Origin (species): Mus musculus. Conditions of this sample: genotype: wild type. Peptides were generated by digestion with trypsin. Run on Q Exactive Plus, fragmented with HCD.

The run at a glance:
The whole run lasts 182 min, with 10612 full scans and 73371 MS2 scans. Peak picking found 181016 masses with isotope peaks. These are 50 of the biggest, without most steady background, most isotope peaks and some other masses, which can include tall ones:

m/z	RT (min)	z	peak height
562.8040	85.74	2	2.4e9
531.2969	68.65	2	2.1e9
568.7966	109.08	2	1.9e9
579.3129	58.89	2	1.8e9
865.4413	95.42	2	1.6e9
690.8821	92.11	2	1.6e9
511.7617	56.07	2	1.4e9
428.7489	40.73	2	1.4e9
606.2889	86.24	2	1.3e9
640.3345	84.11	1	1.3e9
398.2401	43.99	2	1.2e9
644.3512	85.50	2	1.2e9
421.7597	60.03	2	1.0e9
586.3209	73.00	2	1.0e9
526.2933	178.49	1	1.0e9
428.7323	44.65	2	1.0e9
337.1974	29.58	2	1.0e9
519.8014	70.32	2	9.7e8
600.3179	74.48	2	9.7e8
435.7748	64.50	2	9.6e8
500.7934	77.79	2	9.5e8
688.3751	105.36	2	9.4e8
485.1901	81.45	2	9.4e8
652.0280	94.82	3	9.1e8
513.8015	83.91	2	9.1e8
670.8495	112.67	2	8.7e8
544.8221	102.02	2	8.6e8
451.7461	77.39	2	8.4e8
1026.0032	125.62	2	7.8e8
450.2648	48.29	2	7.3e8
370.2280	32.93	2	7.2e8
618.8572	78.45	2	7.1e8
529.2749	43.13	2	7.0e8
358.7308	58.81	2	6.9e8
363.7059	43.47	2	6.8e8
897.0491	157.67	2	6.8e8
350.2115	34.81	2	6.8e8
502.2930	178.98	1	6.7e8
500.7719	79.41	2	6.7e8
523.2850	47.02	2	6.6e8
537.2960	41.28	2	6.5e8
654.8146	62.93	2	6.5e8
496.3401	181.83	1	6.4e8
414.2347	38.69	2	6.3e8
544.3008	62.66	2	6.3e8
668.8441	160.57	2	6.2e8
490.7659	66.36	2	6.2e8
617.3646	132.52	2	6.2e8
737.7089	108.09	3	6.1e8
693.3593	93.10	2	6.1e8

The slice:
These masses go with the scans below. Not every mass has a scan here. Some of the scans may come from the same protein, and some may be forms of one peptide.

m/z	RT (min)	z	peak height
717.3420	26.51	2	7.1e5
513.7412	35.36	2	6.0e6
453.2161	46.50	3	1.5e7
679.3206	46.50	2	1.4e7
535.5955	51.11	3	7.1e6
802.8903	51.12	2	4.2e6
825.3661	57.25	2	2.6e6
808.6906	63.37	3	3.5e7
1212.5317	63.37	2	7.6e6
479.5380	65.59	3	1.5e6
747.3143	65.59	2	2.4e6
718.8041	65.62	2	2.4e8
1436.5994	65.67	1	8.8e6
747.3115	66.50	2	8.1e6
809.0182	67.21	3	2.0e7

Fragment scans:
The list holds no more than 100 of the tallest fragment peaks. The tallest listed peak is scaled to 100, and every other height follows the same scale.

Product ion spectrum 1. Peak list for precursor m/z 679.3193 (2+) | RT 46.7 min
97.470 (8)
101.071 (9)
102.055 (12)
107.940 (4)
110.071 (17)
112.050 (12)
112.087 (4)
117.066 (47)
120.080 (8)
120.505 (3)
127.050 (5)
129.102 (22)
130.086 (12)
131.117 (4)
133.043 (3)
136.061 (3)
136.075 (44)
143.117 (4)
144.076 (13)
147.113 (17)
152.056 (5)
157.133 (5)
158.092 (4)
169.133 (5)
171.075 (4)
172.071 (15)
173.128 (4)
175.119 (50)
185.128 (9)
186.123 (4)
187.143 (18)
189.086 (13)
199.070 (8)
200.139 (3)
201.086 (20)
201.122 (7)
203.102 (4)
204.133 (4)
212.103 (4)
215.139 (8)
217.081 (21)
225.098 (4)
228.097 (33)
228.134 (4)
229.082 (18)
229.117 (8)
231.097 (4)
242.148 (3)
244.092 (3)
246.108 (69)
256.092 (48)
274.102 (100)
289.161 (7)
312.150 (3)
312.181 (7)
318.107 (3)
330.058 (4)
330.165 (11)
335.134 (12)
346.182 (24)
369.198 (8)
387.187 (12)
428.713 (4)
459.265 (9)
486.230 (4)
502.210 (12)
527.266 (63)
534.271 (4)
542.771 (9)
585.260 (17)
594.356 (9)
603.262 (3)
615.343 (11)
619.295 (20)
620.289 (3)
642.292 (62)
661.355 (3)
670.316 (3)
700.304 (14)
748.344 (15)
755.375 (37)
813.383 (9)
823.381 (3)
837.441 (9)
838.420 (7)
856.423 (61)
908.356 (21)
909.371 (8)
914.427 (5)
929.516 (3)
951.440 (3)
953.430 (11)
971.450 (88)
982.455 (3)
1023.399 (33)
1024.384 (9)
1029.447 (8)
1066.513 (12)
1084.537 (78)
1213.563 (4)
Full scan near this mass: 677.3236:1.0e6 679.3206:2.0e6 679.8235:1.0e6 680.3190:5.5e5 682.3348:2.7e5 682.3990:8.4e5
Match: (+57.02)-SELDTIDSQHR
Certainty: 85%
Other possibilities: none
From: Excitatory amino acid transporter 2 (Slc1a2, P43006)
Peak labels: imm Q 101.071, imm E 102.055, imm H 110.071, imm R-NH3 112.087, a1 117.066, y1-NH3 158.092, y1 175.119, internal-TI-CO 187.143, internal-DT-CO 189.086, internal-DT-H2O 199.070, internal-LD-CO 201.122, internal-TI 215.139, internal-DT 217.081, internal-LD 229.117, a2 246.108, b2-H2O 256.092, b2 274.102, y2 312.181, internal-LDT 330.165, b3 387.187, y7²⁺ 428.713, y8²⁺ 486.230, b4 502.210, y4 527.266, y9²⁺ 542.771, b5 603.262, y5 642.292, precursor-H2O²⁺ 670.316, y6 755.375, y7-H2O 838.420, y7 856.423, y8-H2O 953.430, y8 971.450, b9-NH3 1029.447, y9-H2O 1066.513, y9 1084.537, y10 1213.563

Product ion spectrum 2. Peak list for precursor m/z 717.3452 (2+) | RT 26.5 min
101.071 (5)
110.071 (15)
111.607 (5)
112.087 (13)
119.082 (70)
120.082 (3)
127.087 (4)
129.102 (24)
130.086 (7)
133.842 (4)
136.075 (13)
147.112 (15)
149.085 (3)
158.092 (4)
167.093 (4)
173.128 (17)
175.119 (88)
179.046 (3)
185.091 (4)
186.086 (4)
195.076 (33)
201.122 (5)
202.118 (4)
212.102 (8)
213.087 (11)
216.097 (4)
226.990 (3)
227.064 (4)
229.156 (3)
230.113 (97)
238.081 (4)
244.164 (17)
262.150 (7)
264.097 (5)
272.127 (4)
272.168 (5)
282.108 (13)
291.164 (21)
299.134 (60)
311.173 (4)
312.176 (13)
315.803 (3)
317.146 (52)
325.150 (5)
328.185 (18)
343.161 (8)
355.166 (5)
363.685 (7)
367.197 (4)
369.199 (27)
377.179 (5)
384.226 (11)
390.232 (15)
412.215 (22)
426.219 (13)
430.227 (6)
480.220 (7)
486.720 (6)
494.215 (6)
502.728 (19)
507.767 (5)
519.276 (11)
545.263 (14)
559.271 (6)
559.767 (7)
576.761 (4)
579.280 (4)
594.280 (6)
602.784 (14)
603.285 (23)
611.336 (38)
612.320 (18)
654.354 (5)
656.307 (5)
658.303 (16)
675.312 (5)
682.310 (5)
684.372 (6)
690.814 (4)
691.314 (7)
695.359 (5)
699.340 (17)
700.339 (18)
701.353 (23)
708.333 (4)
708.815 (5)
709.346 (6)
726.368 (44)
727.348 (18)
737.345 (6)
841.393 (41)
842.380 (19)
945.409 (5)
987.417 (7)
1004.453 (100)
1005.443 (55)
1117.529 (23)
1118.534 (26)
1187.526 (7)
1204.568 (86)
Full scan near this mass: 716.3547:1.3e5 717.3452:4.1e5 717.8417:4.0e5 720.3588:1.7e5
Match: TQSIYDDK(+57.02)NHR
Certainty: 70%
Other possibilities: none
From: Excitatory amino acid transporter 2 (Slc1a2, P43006), if the peptide is right
Peak labels: imm Q 101.071, imm H 110.071, imm R-NH3 112.087, imm Y 136.075, y1-NH3 158.092, internal-SI-CO 173.128, y1 175.119, internal-SI 201.122, a2 202.118, b2-H2O 212.102, b2-NH3 213.087, internal-QS 216.097, b2 230.113, b3-H2O 299.134, y2 312.176, b3 317.146, y5-NH3²⁺ 355.166, y5²⁺ 363.685, b4-H2O 412.215, y3 426.219, b4 430.227, y7-NH3²⁺ 494.215, y7²⁺ 502.728, y8²⁺ 559.271, y9-NH3²⁺ 594.280, y9²⁺ 602.784, y4 611.336, y10-NH3²⁺ 658.303, precursor-NH3²⁺ 708.815, y5-NH3 709.346, y5 726.368, y6 841.393, y7-NH3 987.417, y7 1004.453, y8 1117.529, y8 isotope 1118.534, y9-NH3 1187.526, y9 1204.568

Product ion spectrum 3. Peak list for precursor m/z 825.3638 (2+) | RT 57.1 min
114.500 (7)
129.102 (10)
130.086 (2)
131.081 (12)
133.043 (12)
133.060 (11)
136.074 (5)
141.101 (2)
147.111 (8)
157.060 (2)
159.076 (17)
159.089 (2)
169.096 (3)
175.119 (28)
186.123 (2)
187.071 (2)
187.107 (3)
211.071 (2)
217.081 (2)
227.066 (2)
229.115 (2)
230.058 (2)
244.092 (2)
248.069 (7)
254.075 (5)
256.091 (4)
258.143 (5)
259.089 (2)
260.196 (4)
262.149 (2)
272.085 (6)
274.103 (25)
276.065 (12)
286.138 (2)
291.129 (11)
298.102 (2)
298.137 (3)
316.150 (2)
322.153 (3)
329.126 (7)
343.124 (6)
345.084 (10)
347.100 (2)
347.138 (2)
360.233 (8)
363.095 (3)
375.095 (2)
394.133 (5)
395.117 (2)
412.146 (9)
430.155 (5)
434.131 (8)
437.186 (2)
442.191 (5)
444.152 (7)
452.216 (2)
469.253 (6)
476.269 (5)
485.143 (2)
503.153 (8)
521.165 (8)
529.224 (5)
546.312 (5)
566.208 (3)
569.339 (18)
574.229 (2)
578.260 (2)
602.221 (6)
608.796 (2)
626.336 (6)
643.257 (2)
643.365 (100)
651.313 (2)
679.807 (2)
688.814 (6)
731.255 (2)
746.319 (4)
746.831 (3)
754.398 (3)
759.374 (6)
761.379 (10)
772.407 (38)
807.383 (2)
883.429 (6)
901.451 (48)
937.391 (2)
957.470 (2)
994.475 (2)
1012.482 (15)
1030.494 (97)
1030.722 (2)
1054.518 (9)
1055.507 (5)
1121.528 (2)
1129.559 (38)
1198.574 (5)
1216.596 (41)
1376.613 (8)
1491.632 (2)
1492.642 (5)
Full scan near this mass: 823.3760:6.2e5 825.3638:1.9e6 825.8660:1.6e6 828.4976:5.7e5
Match: SADC(+57.02)SVEEEPWK(+57.02)R
Certainty: 90%
Other possibilities: none
From: Excitatory amino acid transporter 2 (Slc1a2, P43006)
Peak labels: a2 131.081, imm C(cam) 133.043, b2 159.076, imm W 159.089, internal-SV-H2O 169.096, y1 175.119, internal-AD 187.071, internal-SV 187.107, internal-VE 229.115, internal-C(+57.02)S-H2O 230.058, internal-C(+57.02)S 248.069, b3-H2O 256.091, b3 274.103, internal-DC(+57.02) 276.065, internal-SVE-H2O 298.137, internal-SVE 316.150, internal-C(+57.02)SV-H2O 329.126, internal-DC(+57.02)S-H2O 345.084, internal-ADC(+57.02) 347.100, internal-C(+57.02)SV 347.138, y2 360.233, internal-DC(+57.02)S 363.095, b4 434.131, internal-PWK(+57.02) 469.253, b5-H2O 503.153, b5 521.165, y3 546.312, b6-H2O 602.221, y9²⁺ 608.796, y4-NH3 626.336, y4 643.365, y10-H2O²⁺ 679.807, y10²⁺ 688.814, b7-H2O 731.255, y11²⁺ 746.319, y5-H2O 754.398, y5 772.407, y6-H2O 883.429, y6 901.451, y7-H2O 1012.482, y7 1030.494, y8 1129.559, y9-H2O 1198.574, y9 1216.596, y10 1376.613, y11 1491.632

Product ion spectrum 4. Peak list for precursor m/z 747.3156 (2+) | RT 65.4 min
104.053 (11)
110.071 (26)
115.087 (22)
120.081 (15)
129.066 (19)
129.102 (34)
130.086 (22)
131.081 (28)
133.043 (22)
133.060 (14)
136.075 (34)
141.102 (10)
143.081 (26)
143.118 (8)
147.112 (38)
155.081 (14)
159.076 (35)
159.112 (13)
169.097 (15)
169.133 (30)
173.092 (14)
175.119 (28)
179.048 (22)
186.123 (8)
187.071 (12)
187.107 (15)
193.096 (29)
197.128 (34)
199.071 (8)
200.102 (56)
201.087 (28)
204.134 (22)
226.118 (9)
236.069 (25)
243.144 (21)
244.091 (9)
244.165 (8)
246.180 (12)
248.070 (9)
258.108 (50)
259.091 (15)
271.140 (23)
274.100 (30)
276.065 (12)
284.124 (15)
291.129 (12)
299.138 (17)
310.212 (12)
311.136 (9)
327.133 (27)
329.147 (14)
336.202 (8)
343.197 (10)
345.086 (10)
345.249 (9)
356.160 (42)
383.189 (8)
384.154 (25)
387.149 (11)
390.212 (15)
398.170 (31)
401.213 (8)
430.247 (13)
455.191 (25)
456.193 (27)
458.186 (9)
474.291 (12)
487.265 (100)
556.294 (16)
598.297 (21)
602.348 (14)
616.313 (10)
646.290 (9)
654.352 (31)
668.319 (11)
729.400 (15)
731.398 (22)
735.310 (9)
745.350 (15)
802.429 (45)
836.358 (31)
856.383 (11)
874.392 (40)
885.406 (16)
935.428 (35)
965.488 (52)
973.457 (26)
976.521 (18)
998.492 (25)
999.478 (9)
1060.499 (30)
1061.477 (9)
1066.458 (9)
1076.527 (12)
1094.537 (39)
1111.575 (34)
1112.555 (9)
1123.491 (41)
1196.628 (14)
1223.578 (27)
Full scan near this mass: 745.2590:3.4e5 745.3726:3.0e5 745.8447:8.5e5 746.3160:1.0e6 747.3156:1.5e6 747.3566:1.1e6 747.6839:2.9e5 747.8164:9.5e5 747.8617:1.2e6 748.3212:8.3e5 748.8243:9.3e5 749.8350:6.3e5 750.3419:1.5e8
Against scan 3, this peptide measures about 156.10 Da lighter. Shared peaks include that scan's b2 and b3. Moved by the same mass: scan 3's y2 to 204.134 (y1 here), y3 to 390.212 (y2 here), y4 to 487.265 (y3 here), y5 to 616.313 (y4 here), y6 to 745.350 (y5 here).
Match: SADC(+57.02)SVEEEPWK(+57.02)
Certainty: 75%
Other possibilities: none
From: Excitatory amino acid transporter 2 (Slc1a2, P43006), if the peptide is right
Peak labels: a2 131.081, imm C(cam) 133.043, b2 159.076, y1-H2O 186.123, y1-NH3 187.107, y1 204.134, b3 274.100, y2 390.212, y3 487.265, y4-H2O 598.297, y4 616.313, y5 745.350, y6-H2O 856.383, y6 874.392, y7 973.457, y8 1060.499

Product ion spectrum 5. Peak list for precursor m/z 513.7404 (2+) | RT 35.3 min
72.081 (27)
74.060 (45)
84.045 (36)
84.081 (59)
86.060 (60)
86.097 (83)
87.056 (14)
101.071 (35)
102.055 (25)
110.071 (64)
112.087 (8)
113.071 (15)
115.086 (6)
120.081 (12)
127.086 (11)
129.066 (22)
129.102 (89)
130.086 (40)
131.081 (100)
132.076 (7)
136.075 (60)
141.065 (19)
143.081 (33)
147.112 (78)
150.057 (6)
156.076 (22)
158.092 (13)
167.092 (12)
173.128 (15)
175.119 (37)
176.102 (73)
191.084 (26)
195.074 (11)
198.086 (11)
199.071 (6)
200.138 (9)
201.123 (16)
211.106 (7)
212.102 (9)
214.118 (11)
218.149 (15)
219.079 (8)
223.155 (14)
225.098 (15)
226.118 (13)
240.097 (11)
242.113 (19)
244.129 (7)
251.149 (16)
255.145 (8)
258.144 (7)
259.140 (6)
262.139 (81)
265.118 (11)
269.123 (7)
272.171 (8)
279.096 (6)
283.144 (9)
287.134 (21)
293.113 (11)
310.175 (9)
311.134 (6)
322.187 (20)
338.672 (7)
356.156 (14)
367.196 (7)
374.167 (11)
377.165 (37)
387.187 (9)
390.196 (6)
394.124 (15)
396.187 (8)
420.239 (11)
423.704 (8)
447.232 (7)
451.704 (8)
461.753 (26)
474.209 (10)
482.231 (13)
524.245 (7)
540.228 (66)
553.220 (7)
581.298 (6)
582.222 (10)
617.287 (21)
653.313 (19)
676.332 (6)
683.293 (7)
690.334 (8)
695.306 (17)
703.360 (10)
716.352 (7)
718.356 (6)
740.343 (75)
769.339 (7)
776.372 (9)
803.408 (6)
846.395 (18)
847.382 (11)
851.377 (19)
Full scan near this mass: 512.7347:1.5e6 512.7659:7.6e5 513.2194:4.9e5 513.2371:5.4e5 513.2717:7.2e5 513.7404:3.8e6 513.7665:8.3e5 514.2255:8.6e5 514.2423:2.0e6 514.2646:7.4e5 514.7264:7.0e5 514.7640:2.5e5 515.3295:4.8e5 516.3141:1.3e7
Match: (+57.02)-TQSIYDDK
Certainty: 75%
Other possibilities: none
From: Excitatory amino acid transporter 2 (Slc1a2, P43006), if the peptide is right
Peak labels: imm T 74.060, imm Q-NH3 84.045, imm K-NH3 84.081, imm L/I 86.097, imm Q 101.071, y1-H2O 129.102, y1-NH3 130.086, a1 131.081, imm Y 136.075, y1 147.112, y2-H2O 244.129, a2 259.140, y2 262.139, b2-H2O 269.123, b2 287.134, b3-H2O 356.156, b3 374.167, y3 377.165, internal-YDD 394.124, y4 540.228, y5 653.313, y6 740.343, y7-NH3 851.377

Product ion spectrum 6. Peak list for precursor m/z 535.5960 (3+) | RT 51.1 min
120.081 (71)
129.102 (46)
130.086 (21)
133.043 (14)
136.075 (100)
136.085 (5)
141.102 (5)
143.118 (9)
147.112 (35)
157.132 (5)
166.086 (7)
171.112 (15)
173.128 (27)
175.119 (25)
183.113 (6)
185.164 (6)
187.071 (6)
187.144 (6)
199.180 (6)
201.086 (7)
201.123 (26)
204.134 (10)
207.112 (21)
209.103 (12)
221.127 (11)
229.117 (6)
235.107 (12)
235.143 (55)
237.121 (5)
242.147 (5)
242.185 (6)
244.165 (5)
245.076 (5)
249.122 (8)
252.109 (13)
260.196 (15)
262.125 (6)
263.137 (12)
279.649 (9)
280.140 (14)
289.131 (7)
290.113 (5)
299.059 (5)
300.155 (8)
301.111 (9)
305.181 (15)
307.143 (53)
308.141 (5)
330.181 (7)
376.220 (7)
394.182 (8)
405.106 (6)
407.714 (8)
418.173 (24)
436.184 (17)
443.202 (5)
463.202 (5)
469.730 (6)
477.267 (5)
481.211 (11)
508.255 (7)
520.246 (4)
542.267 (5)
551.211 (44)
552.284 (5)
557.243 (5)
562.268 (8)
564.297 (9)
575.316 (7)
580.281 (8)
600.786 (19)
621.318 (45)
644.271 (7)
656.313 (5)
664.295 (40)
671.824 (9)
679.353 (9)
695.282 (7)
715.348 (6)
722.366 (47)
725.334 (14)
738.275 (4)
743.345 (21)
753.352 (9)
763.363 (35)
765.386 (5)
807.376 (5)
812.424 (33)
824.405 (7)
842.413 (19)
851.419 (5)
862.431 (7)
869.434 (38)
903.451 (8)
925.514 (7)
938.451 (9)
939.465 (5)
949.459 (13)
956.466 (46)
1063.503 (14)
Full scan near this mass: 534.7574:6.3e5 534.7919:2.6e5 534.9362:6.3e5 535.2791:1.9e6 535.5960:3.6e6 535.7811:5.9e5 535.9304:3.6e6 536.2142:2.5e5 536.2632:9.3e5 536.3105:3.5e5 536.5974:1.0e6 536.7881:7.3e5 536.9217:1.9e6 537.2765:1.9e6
Match: VYAAHNSVVIDEC(+57.02)K
Certainty: 99%
Other possibilities: none
From: Excitatory amino acid transporter 2 (Slc1a2, P43006)
Peak labels: y1-H2O 129.102, y1-NH3 130.086, imm C(cam) 133.043, imm Y 136.075, y1 147.112, a2 235.143, b2 263.137, internal-AAH 280.140, y2-H2O 289.131, y2-NH3 290.113, y2 307.143, internal-AAHN 394.182, internal-DEC(+57.02) 405.106, y3-H2O 418.173, y3 436.184, internal-YAAH 443.202, b5 542.267, y4 551.211, y10²⁺ 600.786, b6 656.313, y5 664.295, y12²⁺ 671.824, a7 715.348, b7-H2O 725.334, b7 743.345, y13²⁺ 753.352, y6 763.363, b8-H2O 824.405, b8 842.413, y7 862.431, y8 949.459, y9 1063.503

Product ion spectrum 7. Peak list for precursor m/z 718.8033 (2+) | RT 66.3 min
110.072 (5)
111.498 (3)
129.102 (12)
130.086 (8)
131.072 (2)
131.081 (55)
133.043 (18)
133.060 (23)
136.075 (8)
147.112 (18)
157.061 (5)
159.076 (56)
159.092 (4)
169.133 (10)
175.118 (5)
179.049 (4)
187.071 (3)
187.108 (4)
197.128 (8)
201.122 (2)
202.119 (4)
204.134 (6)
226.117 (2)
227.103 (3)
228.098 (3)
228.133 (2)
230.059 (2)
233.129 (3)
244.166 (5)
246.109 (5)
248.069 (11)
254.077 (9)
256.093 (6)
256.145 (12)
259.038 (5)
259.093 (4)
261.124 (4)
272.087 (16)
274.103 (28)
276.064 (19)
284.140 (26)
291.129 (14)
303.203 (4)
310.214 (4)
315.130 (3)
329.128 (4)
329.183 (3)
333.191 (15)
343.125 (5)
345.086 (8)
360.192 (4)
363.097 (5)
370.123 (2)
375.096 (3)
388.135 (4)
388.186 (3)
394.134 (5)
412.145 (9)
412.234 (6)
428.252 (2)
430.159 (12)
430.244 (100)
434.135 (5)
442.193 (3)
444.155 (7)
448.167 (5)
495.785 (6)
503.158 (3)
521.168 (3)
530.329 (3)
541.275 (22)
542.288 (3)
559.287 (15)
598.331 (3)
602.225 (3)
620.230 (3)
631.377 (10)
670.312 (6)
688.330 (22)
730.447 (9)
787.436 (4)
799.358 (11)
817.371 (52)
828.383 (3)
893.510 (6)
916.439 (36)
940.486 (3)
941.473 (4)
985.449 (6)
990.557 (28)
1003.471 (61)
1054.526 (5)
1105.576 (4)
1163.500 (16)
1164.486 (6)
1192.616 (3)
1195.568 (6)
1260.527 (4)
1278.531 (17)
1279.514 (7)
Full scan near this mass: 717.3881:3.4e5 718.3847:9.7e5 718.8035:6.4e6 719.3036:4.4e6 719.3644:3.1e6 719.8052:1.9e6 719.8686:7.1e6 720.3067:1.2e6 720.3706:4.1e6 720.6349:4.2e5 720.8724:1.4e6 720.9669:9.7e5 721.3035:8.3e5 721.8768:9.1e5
Relative to scan 3, the neutral mass is about 213.12 Da lighter. Shared peaks include scan 3's b2, b3, b4 and b5. Shifted by that mass: scan 3's y2 to 147.112 (y1 here), y3 to 333.191 (y2 here), y4 to 430.244 (y3 here), y5 to 559.287 (y4 here), y6 to 688.330 (y5 here).
Match: SADC(+57.02)SVEEEPWK
Certainty: 99%
Other possibilities: none
From: Excitatory amino acid transporter 2 (Slc1a2, P43006)
Peak labels: y1-H2O 129.102, y1-NH3 130.086, a2 131.081, imm C(cam) 133.043, y1 147.112, b2 159.076, imm W 159.092, internal-AD 187.071, internal-SV 187.108, internal-EP 227.103, internal-C(+57.02)S-H2O 230.059, a3 246.109, internal-C(+57.02)S 248.069, b3-H2O 256.093, internal-PW-CO 256.145, internal-EE 259.093, b3 274.103, internal-DC(+57.02) 276.064, internal-PW 284.140, y2 333.191, internal-DC(+57.02)S-H2O 345.086, internal-DC(+57.02)S 363.097, internal-EEE-H2O 370.123, internal-EEE 388.135, y3-H2O 412.234, y3 430.244, b4 434.135, b5-H2O 503.158, b5 521.168, y4-H2O 541.275, y4 559.287, b6-H2O 602.225, b6 620.230, y5-H2O 670.312, y5 688.330, y6-H2O 799.358, y6 817.371, y7 916.439, y8 1003.471, y9 1163.500, y10-H2O 1260.527, y10 1278.531

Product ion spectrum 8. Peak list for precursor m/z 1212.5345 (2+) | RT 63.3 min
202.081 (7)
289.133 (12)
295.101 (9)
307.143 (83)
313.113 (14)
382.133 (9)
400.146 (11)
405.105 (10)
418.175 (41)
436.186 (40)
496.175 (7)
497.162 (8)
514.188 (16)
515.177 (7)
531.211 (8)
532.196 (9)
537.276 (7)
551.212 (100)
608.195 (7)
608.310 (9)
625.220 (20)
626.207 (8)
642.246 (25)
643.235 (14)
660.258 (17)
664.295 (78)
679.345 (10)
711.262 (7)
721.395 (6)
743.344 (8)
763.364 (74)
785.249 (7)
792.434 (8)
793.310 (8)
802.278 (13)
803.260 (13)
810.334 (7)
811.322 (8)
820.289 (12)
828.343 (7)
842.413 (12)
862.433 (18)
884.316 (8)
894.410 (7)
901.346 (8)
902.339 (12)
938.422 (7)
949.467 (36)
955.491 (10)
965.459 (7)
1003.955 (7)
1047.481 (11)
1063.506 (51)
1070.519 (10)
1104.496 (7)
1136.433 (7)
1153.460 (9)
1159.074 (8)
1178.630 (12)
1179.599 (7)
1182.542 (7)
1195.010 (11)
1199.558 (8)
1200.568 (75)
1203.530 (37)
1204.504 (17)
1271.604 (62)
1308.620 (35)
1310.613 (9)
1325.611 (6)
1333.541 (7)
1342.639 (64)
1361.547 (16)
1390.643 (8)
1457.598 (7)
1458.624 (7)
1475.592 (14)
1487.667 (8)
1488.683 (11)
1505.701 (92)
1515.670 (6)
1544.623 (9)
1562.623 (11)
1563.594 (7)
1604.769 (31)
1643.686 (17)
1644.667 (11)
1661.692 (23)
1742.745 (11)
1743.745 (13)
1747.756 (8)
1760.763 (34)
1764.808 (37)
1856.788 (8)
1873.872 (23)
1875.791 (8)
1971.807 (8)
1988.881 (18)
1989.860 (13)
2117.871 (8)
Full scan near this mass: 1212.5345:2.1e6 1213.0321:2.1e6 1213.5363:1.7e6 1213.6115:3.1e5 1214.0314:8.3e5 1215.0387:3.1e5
Relative to scan 6, the neutral mass is about 819.29 Da heavier. The peaks in common include scan 6's y2, y3, y4, y5, y6, y7, y8 and y9. Moved by the same mass: that scan's b5 to 1361.547 (b12 here), b6 to 1475.592 (b13 here), b7 to 1562.623 (b14 here), b8 to 1661.692 (b15 here).
Match: ESNSNQC(+57.02)VYAAHNSVVIDEC(+57.02)K
Certainty: 99%
Other possibilities: none
From: Excitatory amino acid transporter 2 (Slc1a2, P43006)
Peak labels: internal-SN 202.081, y2-H2O 289.133, y2 307.143, b3-H2O 313.113, b4-H2O 400.146, internal-DEC(+57.02) 405.105, y3-H2O 418.175, y3 436.186, b5-H2O 514.188, b5-NH3 515.177, b5 532.196, y4 551.212, b6-H2O 642.246, b6-NH3 643.235, b6 660.258, y5 664.295, y6 763.364, b7-H2O 802.278, b7-NH3 803.260, b7 820.289, y7 862.433, b8-H2O 901.346, b8-NH3 902.339, y16-NH3²⁺ 938.422, y8 949.467, y17²⁺ 1003.955, y18²⁺ 1047.481, y9 1063.506, y19²⁺ 1104.496, b10-NH3 1136.433, b10 1153.460, y10 1200.568, precursor-H2O²⁺ 1203.530, y11 1271.604, y12-NH3 1325.611, y12 1342.639, b12 1361.547, b13-H2O 1457.598, b13 1475.592, y13-NH3 1488.683, y13 1505.701, b14-H2O 1544.623, b14 1562.623, y14 1604.769, b15-H2O 1643.686, b15-NH3 1644.667, b15 1661.692, b16-H2O 1742.745, b16-NH3 1743.745, b16 1760.763, y15 1764.808, b18 1988.881, y17-NH3 1989.860

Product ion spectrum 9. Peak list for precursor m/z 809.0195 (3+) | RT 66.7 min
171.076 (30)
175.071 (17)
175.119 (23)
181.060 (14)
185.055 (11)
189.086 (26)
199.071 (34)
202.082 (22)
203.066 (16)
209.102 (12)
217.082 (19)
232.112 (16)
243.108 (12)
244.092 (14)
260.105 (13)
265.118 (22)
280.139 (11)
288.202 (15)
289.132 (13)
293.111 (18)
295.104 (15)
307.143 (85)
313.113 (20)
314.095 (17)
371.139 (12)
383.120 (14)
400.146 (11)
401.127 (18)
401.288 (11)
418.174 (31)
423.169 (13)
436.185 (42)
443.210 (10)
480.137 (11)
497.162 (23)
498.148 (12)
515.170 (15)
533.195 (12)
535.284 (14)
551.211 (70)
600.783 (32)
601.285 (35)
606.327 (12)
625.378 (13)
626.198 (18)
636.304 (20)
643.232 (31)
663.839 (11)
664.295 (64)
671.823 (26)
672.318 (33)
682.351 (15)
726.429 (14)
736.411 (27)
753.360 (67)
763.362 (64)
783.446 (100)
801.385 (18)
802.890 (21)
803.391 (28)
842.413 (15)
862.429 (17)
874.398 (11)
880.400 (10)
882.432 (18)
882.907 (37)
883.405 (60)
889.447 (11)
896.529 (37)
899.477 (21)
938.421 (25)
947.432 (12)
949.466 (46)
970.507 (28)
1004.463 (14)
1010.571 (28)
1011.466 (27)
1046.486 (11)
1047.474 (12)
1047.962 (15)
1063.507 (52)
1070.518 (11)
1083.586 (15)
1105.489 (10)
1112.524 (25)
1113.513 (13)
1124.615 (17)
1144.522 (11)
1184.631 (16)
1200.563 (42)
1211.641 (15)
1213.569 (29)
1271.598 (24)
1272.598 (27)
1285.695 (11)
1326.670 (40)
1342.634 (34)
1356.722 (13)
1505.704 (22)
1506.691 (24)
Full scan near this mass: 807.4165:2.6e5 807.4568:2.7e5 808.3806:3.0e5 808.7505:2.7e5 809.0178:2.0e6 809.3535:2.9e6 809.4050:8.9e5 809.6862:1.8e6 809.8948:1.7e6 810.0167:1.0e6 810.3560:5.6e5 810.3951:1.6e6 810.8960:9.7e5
Relative to scan 8, this peptide measures about 0.98 Da heavier. The peaks in common include scan 8's y6, y7, y8, y9, y10, y11, y12 and y13. Shifted by that mass, divided by the ion's charge: scan 8's y18²⁺ to 1047.962.
Match: ESNSNQ(+0.98)C(+57.02)VYAAHNSVVIDEC(+57.02)K
Certainty: 65%
Other possibilities: ESNSN(+0.98)QC(+57.02)VYAAHNSVVIDEC(+57.02)K (30%)
The peaks do not settle the modification site.
From: Excitatory amino acid transporter 2 (Slc1a2, P43006)
Peak labels (top candidate): a2 189.086, b2-H2O 199.071, internal-SN 202.082, internal-AH 209.102, b2 217.082, internal-C(+57.02)V-CO 232.112, internal-NQ(+0.98) 244.092, internal-C(+57.02)V 260.105, internal-AAH 280.139, y2-H2O 289.132, y2 307.143, b3-H2O 313.113, b3-NH3 314.095, b4-H2O 400.146, b4-NH3 401.127, y3-H2O 418.174, internal-C(+57.02)VY 423.169, y3 436.185, b5-NH3 515.170, y4-H2O 533.195, y4 551.211, y10²⁺ 600.783, y10²⁺ isotope 601.285, y11²⁺ 636.304, b6-H2O 643.232, y5 664.295, y12²⁺ 671.823, y13²⁺ 753.360, y6 763.362, y14²⁺ 802.890, y14²⁺ isotope 803.391, y7 862.429, y15-NH3²⁺ 874.398, y15²⁺ 882.907, y15²⁺ isotope 883.405, y16-H2O²⁺ 938.421, y16²⁺ 947.432, y8 949.466, y9-NH3 1046.486, y18²⁺ 1047.962, y9 1063.507, y10 1200.563, y11 1271.598, y11 isotope 1272.598, y12 1342.634, y13 1505.704

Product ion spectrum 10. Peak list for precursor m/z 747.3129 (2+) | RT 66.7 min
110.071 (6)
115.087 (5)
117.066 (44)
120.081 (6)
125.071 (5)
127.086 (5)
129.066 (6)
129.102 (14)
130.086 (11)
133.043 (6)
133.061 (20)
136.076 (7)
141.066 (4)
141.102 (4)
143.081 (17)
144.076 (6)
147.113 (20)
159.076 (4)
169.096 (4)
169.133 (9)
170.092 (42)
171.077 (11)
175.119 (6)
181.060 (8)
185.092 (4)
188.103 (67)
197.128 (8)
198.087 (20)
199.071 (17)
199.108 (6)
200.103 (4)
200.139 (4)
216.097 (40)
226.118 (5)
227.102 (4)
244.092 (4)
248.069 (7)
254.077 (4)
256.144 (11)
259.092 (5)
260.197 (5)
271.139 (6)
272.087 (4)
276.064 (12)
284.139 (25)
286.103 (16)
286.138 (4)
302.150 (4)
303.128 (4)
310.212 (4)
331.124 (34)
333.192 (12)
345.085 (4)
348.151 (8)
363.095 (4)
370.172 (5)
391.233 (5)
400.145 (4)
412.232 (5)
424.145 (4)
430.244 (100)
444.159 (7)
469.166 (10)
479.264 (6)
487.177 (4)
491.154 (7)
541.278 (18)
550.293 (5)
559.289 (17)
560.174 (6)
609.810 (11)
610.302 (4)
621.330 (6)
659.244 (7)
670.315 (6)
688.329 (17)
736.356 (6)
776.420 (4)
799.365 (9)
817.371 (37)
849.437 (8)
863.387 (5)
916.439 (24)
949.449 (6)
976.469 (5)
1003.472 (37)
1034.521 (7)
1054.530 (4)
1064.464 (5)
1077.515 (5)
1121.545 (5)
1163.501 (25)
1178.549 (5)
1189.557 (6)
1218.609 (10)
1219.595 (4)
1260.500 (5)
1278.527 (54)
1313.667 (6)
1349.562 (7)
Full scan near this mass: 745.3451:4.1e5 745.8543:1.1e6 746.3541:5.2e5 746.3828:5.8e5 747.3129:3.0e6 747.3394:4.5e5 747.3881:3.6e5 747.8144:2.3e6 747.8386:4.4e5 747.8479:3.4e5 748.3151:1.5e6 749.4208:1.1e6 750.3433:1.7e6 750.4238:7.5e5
Compared with scan 7, this peptide measures about 57.02 Da heavier. Recurring here: scan 7's y3, y4, y5, y6, y7, y8, y9 and y10. Moved by the same mass: scan 7's b2 to 216.097, b3 to 331.124, b4 to 491.154.
Match: (+57.02)-SADC(+57.02)SVEEEPWK
Certainty: 80%
Other possibilities: none
From: Excitatory amino acid transporter 2 (Slc1a2, P43006), if the peptide is right
Peak labels: a1 117.066, y1-H2O 129.102, y1-NH3 130.086, imm C(cam) 133.043, y1 147.113, a2 188.103, b2-H2O 198.087, internal-EP-CO 199.108, b2 216.097, internal-EP 227.102, internal-C(+57.02)S 248.069, internal-PW-CO 256.144, internal-EE 259.092, internal-DC(+57.02) 276.064, internal-PW 284.139, a3 303.128, b3 331.124, y2 333.192, internal-DC(+57.02)S-H2O 345.085, internal-DC(+57.02)S 363.095, y3-H2O 412.232, y3 430.244, b4 491.154, y4-H2O 541.278, y4 559.289, b5-H2O 560.174, b6-H2O 659.244, y5-H2O 670.315, y5 688.329, y6-H2O 799.365, y6 817.371, y7 916.439, y8 1003.472, y9 1163.501, y10 1278.527, y11 1349.562

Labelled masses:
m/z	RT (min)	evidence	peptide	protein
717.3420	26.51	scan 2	TQSIYDDK(+57.02)NHR (uncertain)	Slc1a2, if the peptide is right
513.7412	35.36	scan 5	(+57.02)-TQSIYDDK (uncertain)	Slc1a2, if the peptide is right
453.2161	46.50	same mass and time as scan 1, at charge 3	(+57.02)-SELDTIDSQHR	Slc1a2
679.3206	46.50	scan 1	(+57.02)-SELDTIDSQHR	Slc1a2
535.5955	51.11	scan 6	VYAAHNSVVIDEC(+57.02)K	Slc1a2
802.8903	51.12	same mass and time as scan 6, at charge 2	VYAAHNSVVIDEC(+57.02)K	Slc1a2
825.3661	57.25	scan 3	SADC(+57.02)SVEEEPWK(+57.02)R	Slc1a2
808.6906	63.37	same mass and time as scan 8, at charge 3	ESNSNQC(+57.02)VYAAHNSVVIDEC(+57.02)K	Slc1a2
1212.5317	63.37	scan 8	ESNSNQC(+57.02)VYAAHNSVVIDEC(+57.02)K	Slc1a2
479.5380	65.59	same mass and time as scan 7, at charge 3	SADC(+57.02)SVEEEPWK	Slc1a2
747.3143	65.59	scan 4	SADC(+57.02)SVEEEPWK(+57.02) (uncertain)	Slc1a2, if the peptide is right
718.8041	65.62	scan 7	SADC(+57.02)SVEEEPWK	Slc1a2
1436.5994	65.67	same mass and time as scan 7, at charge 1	SADC(+57.02)SVEEEPWK	Slc1a2
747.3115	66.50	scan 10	(+57.02)-SADC(+57.02)SVEEEPWK (uncertain)	Slc1a2, if the peptide is right
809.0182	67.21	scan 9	ESNSNQ(+0.98)C(+57.02)VYAAHNSVVIDEC(+57.02)K (site uncertain)	Slc1a2

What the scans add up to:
- Scans 1, 3, 6, 7, 8 and 9: 5 peptides of Excitatory amino acid transporter 2 (Slc1a2, P43006). These scans cover residues 498-508, 529-549 and 558-570 of its 572 residues. Scans 2, 4, 5 and 10 may belong here too.